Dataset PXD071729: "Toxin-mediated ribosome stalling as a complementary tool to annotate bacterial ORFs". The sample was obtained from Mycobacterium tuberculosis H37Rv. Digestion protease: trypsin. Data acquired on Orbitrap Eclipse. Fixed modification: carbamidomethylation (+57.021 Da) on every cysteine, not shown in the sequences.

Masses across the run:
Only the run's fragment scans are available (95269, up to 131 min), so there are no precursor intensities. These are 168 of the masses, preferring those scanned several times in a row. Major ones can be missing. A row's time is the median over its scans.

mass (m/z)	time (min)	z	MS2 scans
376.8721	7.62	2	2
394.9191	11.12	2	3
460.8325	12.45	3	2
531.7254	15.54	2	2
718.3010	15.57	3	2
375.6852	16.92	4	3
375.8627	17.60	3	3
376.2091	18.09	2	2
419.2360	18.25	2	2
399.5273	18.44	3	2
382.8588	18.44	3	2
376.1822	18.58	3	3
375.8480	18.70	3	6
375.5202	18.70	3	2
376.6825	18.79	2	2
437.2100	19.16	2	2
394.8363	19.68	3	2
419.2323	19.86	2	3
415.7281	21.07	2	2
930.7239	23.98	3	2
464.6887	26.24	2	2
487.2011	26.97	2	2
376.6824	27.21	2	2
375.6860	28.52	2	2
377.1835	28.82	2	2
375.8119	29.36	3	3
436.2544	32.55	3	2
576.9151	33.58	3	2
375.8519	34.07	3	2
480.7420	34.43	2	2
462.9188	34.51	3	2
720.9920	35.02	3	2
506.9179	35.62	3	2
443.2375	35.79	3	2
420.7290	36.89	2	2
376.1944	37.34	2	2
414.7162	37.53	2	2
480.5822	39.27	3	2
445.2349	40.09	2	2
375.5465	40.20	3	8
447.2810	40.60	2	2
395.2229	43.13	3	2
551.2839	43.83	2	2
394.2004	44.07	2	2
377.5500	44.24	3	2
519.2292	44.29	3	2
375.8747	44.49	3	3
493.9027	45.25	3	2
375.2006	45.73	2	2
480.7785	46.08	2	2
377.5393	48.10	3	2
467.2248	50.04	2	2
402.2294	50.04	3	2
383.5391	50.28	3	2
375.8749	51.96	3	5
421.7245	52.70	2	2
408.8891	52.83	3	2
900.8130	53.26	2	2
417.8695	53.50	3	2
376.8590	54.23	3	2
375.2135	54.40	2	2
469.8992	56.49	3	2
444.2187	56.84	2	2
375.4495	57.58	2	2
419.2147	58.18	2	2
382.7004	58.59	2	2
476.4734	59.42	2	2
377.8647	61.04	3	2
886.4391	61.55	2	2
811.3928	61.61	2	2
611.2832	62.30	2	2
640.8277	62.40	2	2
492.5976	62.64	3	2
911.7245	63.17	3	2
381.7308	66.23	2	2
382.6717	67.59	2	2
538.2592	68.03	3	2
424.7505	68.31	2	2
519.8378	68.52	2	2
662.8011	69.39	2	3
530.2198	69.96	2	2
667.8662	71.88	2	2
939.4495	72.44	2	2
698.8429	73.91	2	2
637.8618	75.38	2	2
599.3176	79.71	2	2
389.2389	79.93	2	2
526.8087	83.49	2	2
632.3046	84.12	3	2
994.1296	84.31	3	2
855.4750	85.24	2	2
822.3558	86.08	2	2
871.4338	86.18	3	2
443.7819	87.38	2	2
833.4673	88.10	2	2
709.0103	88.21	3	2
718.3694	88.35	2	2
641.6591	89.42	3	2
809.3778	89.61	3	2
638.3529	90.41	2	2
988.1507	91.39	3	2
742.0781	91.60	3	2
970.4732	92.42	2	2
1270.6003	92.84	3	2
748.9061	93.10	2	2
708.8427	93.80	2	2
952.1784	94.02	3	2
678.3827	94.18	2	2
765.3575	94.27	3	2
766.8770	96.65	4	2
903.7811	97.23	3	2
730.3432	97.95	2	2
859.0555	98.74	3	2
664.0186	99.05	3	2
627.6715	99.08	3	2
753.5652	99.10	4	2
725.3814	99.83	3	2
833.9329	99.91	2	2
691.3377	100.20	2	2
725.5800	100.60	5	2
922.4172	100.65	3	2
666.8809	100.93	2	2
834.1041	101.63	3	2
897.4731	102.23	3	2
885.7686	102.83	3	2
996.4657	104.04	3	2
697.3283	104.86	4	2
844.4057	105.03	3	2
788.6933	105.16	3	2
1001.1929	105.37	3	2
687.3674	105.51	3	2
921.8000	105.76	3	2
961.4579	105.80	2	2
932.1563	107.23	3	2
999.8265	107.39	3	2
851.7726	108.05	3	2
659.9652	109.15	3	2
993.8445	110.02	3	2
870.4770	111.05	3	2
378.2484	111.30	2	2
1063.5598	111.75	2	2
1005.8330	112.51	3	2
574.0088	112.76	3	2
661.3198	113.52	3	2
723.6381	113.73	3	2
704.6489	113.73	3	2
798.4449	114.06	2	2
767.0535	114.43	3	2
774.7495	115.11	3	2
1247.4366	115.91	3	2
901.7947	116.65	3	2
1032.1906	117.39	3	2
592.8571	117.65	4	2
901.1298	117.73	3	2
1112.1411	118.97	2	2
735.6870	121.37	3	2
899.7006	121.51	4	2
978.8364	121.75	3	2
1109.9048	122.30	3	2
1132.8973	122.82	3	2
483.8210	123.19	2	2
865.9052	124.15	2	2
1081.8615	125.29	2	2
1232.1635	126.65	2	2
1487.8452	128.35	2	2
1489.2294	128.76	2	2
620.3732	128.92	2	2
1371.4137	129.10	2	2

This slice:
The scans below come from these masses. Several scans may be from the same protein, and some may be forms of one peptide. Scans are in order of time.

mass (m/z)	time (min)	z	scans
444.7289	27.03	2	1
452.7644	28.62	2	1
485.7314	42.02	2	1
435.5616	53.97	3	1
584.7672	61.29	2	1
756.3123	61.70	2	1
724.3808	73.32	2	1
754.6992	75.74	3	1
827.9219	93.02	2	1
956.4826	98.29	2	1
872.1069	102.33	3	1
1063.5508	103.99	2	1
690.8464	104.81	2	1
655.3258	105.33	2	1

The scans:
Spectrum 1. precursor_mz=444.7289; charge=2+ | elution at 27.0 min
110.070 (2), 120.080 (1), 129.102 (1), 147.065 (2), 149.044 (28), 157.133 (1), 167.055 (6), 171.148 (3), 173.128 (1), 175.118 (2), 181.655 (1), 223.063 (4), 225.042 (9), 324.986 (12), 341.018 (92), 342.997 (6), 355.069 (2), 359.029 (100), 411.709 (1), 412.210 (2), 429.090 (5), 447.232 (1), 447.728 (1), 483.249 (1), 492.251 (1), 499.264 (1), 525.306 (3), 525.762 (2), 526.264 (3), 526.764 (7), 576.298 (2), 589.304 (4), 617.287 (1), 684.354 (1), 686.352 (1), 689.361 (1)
Peak assignments: [(492.251, "y4"), (589.304, "y5 +P"), (129.102, "y1-H2O"), (525.306, "y5-CH4SO"), (157.133, "a2")]
Proposed peptide: LADPPM(ox)TK
Conf.: 90%

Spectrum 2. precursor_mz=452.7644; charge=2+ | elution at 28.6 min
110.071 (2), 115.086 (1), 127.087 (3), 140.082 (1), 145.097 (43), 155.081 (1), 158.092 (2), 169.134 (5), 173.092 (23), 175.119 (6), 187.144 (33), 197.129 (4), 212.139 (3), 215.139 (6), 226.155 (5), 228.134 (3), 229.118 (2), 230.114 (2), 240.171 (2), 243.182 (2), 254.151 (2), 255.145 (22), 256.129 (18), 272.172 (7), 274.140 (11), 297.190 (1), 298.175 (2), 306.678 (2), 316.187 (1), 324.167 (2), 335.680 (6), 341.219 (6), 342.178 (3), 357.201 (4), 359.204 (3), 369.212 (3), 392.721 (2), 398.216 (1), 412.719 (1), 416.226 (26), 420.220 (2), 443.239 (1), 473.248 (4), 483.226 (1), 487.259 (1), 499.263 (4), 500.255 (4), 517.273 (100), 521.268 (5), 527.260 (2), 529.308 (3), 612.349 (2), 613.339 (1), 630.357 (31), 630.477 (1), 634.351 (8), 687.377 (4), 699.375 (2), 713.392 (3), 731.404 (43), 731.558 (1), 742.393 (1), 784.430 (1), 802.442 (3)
Peak assignments: -
Proposed peptide: no peptide assigned

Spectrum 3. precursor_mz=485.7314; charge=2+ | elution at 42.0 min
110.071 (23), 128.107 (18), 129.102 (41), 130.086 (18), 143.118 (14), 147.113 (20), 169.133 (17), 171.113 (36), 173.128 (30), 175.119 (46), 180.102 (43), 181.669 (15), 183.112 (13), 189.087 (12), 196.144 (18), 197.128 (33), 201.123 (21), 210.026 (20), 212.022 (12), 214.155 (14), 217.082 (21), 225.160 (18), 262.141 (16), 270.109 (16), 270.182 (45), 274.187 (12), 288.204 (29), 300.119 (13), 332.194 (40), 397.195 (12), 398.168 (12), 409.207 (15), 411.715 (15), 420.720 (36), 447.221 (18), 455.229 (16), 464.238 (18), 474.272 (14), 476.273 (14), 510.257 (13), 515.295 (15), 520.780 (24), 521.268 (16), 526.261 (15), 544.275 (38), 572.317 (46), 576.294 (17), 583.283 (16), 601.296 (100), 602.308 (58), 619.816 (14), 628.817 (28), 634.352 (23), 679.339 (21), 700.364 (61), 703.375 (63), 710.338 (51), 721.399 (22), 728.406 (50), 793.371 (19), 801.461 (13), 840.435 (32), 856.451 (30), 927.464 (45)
Peak assignments: [(147.113, "y1 +K"), (262.141, "y2 +D"), (409.207, "y3 +F"), (510.257, "y4 +T"), (710.338, "y6 +AE"), (129.102, "y1-H2O"), (130.086, "y1-NH3"), (793.371, "y7-CH4SO"), (197.128, "b2-CH4SO")]
Proposed peptide: LM(ox)AETFDK
Conf.: 90%
Another precursor seems to contribute: VTSELSHTQGELR, charge 3, m/z 486.25; its peaks: y1 175.119, b2 201.123, y2 288.204, y4 474.272, y6 703.375, y7 840.435, y8 927.464

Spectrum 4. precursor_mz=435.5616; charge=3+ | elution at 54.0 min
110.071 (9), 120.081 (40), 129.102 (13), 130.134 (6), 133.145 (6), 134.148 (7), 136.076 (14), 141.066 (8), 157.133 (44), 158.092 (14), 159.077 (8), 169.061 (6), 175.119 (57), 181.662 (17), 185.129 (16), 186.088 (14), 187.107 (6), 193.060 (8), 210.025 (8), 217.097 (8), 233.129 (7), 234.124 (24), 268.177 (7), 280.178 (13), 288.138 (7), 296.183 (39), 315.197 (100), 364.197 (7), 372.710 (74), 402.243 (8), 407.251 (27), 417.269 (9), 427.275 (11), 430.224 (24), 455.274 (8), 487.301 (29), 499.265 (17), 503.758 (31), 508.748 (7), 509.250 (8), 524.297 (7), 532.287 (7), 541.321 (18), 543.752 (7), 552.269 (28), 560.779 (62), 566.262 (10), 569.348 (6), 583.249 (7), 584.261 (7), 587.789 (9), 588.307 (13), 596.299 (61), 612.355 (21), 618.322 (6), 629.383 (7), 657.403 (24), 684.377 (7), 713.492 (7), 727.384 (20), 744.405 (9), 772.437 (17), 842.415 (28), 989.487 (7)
Peak assignments: [(175.119, "y1 +R"), (629.383, "y5"), (315.197, "y5 2+"), (372.710, "y6 2+ +D"), (430.224, "y7 2+ +D"), (503.758, "y8 2+ +F"), (560.779, "y9 2+ +N"), (596.299, "y10 2+ +A"), (185.129, "b2 +LA"), (158.092, "y1-NH3"), (427.275, "y3-NH3"), (541.321, "y4-NH3"), (612.355, "y5-NH3"), (727.384, "y6-NH3"), (364.197, "y6-NH3 2+"), (842.415, "y7-NH3"), (989.487, "y8-NH3"), (552.269, "y9-NH3 2+"), (587.789, "y10-NH3 2+"), (157.133, "a2"), (186.088, "internal-AN"), (455.274, "internal-ANLR"), (120.081, "Imm-F")]
Proposed peptide: LANFDDANLRR
Conf.: 99%

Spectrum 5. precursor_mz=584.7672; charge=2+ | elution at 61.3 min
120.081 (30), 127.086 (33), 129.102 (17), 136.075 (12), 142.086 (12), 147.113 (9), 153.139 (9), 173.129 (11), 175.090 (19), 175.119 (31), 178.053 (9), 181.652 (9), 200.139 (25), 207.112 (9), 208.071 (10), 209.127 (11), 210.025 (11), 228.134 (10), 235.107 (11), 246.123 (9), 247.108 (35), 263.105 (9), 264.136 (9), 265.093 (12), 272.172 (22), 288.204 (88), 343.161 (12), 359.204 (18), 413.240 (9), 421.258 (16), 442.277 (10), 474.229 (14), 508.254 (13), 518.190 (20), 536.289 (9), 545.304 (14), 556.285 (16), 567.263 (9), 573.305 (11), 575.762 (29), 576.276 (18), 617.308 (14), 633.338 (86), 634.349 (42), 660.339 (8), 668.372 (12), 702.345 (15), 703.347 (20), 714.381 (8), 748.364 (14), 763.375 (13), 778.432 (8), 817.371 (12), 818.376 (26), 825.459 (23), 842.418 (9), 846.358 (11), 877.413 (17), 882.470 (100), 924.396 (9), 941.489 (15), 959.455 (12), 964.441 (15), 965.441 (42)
Peak assignments: [(175.119, "y1 +R"), (421.258, "y3 +VF"), (536.289, "y4 +D"), (633.338, "y5 +P"), (748.364, "y6 +D"), (877.413, "y7 +E"), (518.190, "b4-H2O"), (264.136, "a2"), (575.762, "precursor-H2O 2+"), (120.081, "Imm-F"), (136.075, "Imm-Y")]
Proposed peptide: QYEDPDVFR
Conf.: 99%
Another precursor seems to contribute: AMFDEVDSPR, charge 2, m/z 583.76; its peaks: y2 272.172, y3 359.204, y4 474.229, y5 573.305, y6 702.345, y7 817.371, y8 964.441

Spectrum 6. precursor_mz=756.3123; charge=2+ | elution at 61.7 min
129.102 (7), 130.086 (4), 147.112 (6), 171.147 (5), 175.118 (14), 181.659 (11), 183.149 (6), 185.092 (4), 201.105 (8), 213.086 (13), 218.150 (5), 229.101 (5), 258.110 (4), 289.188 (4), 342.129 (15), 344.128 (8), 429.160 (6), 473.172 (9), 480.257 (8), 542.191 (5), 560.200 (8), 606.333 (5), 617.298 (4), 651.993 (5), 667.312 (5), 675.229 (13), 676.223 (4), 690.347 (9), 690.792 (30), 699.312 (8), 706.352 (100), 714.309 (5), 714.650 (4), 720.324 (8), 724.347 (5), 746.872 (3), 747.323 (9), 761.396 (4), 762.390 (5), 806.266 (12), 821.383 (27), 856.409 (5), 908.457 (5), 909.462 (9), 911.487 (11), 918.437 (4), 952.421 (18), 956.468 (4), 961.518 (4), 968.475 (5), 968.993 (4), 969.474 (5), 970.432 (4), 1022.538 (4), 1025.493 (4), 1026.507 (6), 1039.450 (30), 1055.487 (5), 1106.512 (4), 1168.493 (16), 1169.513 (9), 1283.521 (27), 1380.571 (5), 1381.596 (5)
Peak assignments: [(175.118, "y1 +R"), (480.257, "y4 +AAY"), (706.352, "y6 +PE"), (821.383, "y7 +D"), (952.421, "y8 +M"), (1039.450, "y9 +S"), (1168.493, "y10 +E"), (1283.521, "y11 +D"), (1380.571, "y12 +P"), (690.792, "y12 2+"), (229.101, "b2 +MP"), (344.128, "b3 +D"), (473.172, "b4 +E"), (560.200, "b5 +S"), (806.266, "b7 +MD"), (542.191, "b5-H2O"), (201.105, "a2"), (185.092, "internal-PD-CO"), (213.086, "internal-PD"), (342.129, "internal-PDE"), (429.160, "internal-PDES"), (675.229, "internal-PDESMD")]
Proposed peptide: MPDESMDPEAAYR
Conf.: 99%

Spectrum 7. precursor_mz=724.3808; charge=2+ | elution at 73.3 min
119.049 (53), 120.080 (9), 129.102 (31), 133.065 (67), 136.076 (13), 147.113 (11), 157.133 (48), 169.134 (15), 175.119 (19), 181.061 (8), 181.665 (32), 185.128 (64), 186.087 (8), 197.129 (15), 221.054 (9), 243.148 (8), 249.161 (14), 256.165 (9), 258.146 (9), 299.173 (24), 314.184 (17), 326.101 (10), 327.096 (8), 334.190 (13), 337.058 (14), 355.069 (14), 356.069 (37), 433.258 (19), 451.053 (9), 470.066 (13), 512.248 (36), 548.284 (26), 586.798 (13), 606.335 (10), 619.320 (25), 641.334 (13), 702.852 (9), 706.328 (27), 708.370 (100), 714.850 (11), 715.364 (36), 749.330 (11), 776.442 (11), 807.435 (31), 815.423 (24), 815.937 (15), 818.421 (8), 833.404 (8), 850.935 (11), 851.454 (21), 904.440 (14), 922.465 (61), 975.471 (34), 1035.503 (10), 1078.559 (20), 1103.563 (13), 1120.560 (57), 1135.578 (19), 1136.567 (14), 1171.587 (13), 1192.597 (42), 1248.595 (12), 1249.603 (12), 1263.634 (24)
Peak assignments: [(512.248, "y5"), (708.370, "y7 +PV"), (807.435, "y8 +V"), (922.465, "y9 +D"), (1078.559, "y11 +GV"), (1135.578, "y12 +G"), (1192.597, "y13 +G"), (1263.634, "y14 +A"), (185.128, "b2 +LA"), (256.165, "b3 +A"), (641.334, "b8"), (157.133, "a2"), (186.087, "internal-AGG"), (334.190, "internal-PVH"), (433.258, "internal-VPVH"), (548.284, "internal-PVHVD"), (619.320, "internal-PVHVDA")]
Proposed peptide: LAAGGGVDVPVHVDAA
Conf.: 99%

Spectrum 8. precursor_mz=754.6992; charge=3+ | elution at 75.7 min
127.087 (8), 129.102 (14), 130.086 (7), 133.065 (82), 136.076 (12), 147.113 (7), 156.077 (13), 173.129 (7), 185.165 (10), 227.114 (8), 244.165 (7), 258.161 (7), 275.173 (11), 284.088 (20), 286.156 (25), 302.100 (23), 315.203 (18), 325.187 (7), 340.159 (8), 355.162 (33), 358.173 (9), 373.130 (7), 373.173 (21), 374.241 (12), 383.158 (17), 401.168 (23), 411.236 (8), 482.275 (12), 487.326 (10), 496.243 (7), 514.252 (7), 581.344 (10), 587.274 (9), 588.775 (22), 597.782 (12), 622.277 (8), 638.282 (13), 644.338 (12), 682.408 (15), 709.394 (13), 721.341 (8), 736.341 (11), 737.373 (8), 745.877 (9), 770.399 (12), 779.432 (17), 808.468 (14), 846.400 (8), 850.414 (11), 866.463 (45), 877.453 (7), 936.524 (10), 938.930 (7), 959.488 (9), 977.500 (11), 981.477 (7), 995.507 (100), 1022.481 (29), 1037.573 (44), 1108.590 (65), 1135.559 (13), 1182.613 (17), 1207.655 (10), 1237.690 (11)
Peak assignments: -
Proposed peptide: no reliable match
Part of the spectrum fits: EGDVIESYELVQK, charge 2, m/z 754.88; its peaks: y1 147.113, y2 275.173, b3 302.100, y3 374.241, b4 401.168, y4 487.326, b5 514.252, y6 779.432, y7 866.463, y8 995.507, y9 1108.590, y10 1207.655

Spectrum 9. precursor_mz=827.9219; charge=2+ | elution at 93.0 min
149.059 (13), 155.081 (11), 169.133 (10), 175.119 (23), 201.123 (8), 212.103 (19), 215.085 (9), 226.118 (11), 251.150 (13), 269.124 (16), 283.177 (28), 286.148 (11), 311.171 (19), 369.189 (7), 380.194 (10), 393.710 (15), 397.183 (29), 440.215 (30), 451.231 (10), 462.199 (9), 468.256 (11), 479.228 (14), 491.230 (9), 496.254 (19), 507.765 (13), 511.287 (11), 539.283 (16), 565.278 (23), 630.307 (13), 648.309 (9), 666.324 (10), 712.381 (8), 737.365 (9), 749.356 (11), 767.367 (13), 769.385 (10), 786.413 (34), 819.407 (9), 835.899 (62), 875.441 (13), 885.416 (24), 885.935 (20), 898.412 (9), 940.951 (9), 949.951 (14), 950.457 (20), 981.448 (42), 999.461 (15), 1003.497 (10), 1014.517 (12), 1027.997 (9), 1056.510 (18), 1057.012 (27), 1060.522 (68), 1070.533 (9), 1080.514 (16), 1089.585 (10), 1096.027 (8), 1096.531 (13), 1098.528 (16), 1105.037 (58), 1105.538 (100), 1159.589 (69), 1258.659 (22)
Peak assignments: [(175.119, "y1 +R"), (712.381, "y5"), (875.441, "y6 +Y"), (1003.497, "y7 +Q"), (1060.522, "y8 +G"), (1159.589, "y9 +V"), (1258.659, "y10 +V"), (155.081, "b2 +PG"), (269.124, "b3 +N"), (397.183, "b4 +Q"), (496.254, "b5 +V"), (479.228, "b5-NH3"), (369.189, "a4"), (468.256, "a5"), (819.407, "precursor-NH3 2+")]
Proposed peptide: PGNQVVGQYYNFLR
Conf.: 99%

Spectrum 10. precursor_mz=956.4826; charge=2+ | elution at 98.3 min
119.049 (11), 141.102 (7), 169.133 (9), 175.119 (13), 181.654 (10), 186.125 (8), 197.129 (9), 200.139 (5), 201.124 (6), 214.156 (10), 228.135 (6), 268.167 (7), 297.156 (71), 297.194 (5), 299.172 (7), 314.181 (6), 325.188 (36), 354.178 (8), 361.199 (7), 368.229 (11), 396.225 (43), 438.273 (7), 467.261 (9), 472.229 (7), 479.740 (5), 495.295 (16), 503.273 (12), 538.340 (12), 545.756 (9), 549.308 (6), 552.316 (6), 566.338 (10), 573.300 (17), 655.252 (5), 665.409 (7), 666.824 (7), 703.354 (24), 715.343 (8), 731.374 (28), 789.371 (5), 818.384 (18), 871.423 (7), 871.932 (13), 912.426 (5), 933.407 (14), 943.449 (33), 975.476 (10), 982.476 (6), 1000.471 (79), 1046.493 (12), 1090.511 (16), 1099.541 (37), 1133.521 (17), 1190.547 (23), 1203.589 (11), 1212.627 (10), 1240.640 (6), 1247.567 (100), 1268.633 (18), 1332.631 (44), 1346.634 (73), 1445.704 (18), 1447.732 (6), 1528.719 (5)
Peak assignments: [(175.119, "y1 +R"), (361.199, "y2 +W"), (503.273, "y4 +AA"), (703.354, "y6 +AE"), (818.384, "y7 +D"), (933.407, "y8 +D"), (1046.493, "y9 +I"), (1133.521, "y10 +S"), (1190.547, "y11 +G"), (1247.567, "y12 +G"), (1346.634, "y13 +V"), (1445.704, "y14 +V"), (871.423, "y17 2+ +PAQ"), (268.167, "b3 +GLP"), (467.261, "b5 +AQ"), (549.308, "b6-NH3"), (297.156, "internal-PAQ"), (299.172, "internal-AQV"), (396.225, "internal-PAQV"), (495.295, "internal-PAQVV"), (552.316, "internal-PAQVVG"), (871.932, "y17 2+ isotope")]
Proposed peptide: GLPAQVVGGSIDDAEAAWR
Conf.: 99%
Another precursor seems to contribute: RPSGM(ox)LMSVDLEPVQLVGPDGTPTAER, charge 3, m/z 956.81; its peaks: y5 573.300, y7 731.374, b7 789.371, y9 943.449, b9 975.476, y10 1000.471, b10 1090.511, y11 1099.541, b11 1203.589, y12 1212.627, b12 1332.631

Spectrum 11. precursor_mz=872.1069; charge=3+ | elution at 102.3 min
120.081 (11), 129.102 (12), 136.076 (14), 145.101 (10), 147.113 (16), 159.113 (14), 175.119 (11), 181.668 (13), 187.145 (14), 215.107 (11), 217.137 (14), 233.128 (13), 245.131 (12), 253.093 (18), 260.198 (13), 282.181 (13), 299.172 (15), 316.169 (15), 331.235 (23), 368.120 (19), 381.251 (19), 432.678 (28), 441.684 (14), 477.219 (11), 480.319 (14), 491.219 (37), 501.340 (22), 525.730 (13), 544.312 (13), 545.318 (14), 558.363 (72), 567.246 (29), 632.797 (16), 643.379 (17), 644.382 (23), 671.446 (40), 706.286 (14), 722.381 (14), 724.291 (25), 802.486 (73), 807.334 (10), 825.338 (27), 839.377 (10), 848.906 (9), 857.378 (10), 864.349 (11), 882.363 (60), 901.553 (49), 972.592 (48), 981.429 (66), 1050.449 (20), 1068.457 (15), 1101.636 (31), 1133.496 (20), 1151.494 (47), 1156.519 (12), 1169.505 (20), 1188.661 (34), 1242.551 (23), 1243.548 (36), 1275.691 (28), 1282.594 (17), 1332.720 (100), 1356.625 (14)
Peak assignments: [(147.113, "y1 +K"), (260.198, "y2 +L"), (331.235, "y3 +A"), (501.340, "y5 +GL"), (558.363, "y6 +G"), (671.446, "y7 +L"), (802.486, "y8 +M"), (901.553, "y9 +V"), (972.592, "y10 +A"), (1101.636, "y11 +E"), (1188.661, "y12 +S"), (1275.691, "y13 +S"), (1332.720, "y14 +G"), (253.093, "b2 +DH"), (368.120, "b3 +D"), (724.291, "b7"), (825.338, "b8 +T"), (882.363, "b9 +G"), (441.684, "b9 2+"), (981.429, "b10 +V"), (491.219, "b10 2+"), (1068.457, "b11 +S"), (1169.505, "b12 +T"), (1282.594, "b13 +I"), (857.378, "b18 2+"), (129.102, "y1-H2O"), (706.286, "b7-H2O"), (807.334, "b8-H2O"), (864.349, "b9-H2O"), (432.678, "b9-H2O 2+"), (1050.449, "b11-H2O"), (525.730, "b11-H2O 2+"), (1151.494, "b12-H2O"), (632.797, "b13-H2O 2+"), (217.137, "internal-ML-CO"), (245.131, "internal-ML"), (299.172, "internal-GGLA")]
Proposed peptide: DHDPTSATGVSTIGSSEAVMLGGLALK
Conf.: 99%

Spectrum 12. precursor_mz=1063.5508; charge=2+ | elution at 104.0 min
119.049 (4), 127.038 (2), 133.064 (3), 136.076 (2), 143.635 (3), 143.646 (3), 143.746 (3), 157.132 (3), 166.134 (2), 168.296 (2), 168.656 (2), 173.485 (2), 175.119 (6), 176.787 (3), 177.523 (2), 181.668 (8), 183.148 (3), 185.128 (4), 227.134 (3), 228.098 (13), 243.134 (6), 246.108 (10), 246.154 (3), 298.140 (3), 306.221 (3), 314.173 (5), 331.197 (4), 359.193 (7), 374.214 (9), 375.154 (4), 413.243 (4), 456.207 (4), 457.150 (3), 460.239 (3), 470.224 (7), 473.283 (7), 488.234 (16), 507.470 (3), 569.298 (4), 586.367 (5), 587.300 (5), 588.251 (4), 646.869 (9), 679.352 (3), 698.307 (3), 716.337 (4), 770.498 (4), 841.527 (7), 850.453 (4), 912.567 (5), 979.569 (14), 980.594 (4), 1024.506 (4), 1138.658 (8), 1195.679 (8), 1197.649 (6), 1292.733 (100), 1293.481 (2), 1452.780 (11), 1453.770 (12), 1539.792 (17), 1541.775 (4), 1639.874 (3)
Peak assignments: [(175.119, "y1 +R"), (246.154, "y2 +A"), (374.214, "y4 +GA"), (473.283, "y5 +V"), (586.367, "y6 +L"), (841.527, "y9 +ALA"), (912.567, "y10 +A"), (1138.658, "y12 +PE"), (1195.679, "y13 +G"), (1292.733, "y14 +P"), (646.869, "y14 2+"), (1539.792, "y16 +SC"), (246.108, "b3 +SSA"), (359.193, "b4 +L"), (488.234, "b5 +E"), (587.300, "b6 +V"), (228.098, "b3-H2O"), (470.224, "b5-H2O"), (569.298, "b6-H2O"), (331.197, "a4"), (460.239, "a5"), (157.132, "internal-AL-CO"), (185.128, "internal-AL"), (243.134, "internal-LE"), (298.140, "internal-PEA"), (314.173, "internal-ALE"), (413.243, "internal-ALEV")]
Proposed peptide: SSALEVSCPGPEAALALVGAAR
Conf.: 99%

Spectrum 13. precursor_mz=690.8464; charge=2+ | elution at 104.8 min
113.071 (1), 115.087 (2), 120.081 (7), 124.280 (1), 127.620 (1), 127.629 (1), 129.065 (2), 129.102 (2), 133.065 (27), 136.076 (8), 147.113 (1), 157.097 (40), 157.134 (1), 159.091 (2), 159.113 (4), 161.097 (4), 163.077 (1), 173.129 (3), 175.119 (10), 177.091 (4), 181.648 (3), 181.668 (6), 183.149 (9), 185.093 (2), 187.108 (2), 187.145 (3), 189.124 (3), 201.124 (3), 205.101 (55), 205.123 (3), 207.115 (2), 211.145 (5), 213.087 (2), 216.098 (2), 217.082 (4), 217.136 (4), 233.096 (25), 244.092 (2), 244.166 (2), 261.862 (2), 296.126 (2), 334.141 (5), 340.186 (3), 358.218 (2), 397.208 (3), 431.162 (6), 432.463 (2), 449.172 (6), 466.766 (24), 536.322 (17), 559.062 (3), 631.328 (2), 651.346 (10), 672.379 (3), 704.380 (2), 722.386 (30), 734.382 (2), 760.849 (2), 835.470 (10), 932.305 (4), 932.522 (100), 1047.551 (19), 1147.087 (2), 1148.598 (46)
Peak assignments: [(175.119, "y1 +R"), (536.322, "y4 +FLT"), (651.346, "y5 +D"), (722.386, "y6 +A"), (835.470, "y7 +I"), (932.522, "y8 +P"), (466.766, "y8 2+"), (1047.551, "y9 +D"), (1148.598, "y10 +T"), (233.096, "b2 +TM"), (334.141, "b3 +T"), (449.172, "b4 +D"), (704.380, "y6-H2O"), (431.162, "b4-H2O"), (205.101, "a2"), (183.149, "internal-PI-CO"), (185.093, "internal-DP-CO"), (211.145, "internal-PI"), (213.087, "internal-DP"), (217.082, "internal-TD"), (397.208, "internal-DPIA"), (120.081, "Imm-F")]
Proposed peptide: TMTDPIADFLTR
Conf.: 99%

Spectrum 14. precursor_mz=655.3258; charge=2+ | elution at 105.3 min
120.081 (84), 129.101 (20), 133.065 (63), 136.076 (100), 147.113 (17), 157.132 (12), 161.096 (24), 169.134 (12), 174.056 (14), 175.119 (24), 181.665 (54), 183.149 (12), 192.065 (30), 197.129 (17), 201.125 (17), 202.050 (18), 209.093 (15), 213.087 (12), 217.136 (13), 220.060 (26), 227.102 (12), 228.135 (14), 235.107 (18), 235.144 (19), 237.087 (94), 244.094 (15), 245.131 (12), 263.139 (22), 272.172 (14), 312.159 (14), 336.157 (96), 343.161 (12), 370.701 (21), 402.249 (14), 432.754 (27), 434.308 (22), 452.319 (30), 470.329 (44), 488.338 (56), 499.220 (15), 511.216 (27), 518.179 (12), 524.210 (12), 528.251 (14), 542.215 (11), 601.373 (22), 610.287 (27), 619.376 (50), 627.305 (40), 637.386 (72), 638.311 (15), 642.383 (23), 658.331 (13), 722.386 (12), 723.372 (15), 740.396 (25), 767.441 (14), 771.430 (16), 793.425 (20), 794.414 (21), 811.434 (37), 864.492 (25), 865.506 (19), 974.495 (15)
Peak assignments: [(237.087, "y1 +W(diox)"), (336.157, "y2 +V"), (499.220, "y3 +Y"), (740.396, "b8"), (811.434, "b9 +A"), (974.495, "b10 +Y"), (511.216, "b6-NH3"), (610.287, "b7-NH3"), (722.386, "b8-H2O"), (723.372, "b8-NH3"), (793.425, "b9-H2O"), (794.414, "b9-NH3"), (244.094, "internal-GGE"), (343.161, "internal-VGGE"), (136.076, "Imm-Y")]
Proposed peptide: QGVGGEVLAYVW(diox)
Conf.: 90%

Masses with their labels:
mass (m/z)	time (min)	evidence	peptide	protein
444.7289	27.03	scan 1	LADPPM(ox)TK	whiA
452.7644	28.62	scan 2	unassigned	-
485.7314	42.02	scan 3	LM(ox)AETFDK	gadB
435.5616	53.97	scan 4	LANFDDANLRR	whiA
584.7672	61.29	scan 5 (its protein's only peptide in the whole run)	QYEDPDVFR	cyp128 (rests on one peptide)
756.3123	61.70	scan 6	MPDESMDPEAAYR	gadB
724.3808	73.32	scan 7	LAAGGGVDVPVHVDAA	gadB
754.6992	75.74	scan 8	unassigned	-
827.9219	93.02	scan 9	PGNQVVGQYYNFLR	gadB
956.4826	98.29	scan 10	GLPAQVVGGSIDDAEAAWR	whiA
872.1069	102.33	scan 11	DHDPTSATGVSTIGSSEAVMLGGLALK	gadB
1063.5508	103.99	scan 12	SSALEVSCPGPEAALALVGAAR	whiA
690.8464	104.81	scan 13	TMTDPIADFLTR	rpsH
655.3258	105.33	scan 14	QGVGGEVLAYVW(diox)	rpsH

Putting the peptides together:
- Scans 1, 4, 10 and 12: 4 peptides of Probable cell division protein WhiA (whiA, P9WF45). These scans cover residues 113-131, 146-167, 224-234 and 282-289 of its 327 residues.
- Scans 3, 6, 7, 9 and 11: 5 peptides of Glutamate decarboxylase (gadB, I6YG46). These scans cover residues 31-43, 74-81, 114-140, 231-246 and 321-334 of its 460 residues.
- Scans 13 and 14: 2 peptides of Small ribosomal subunit protein uS8 (rpsH, P9WH27). These scans cover residues 2-13 and 121-132 of its 132 residues.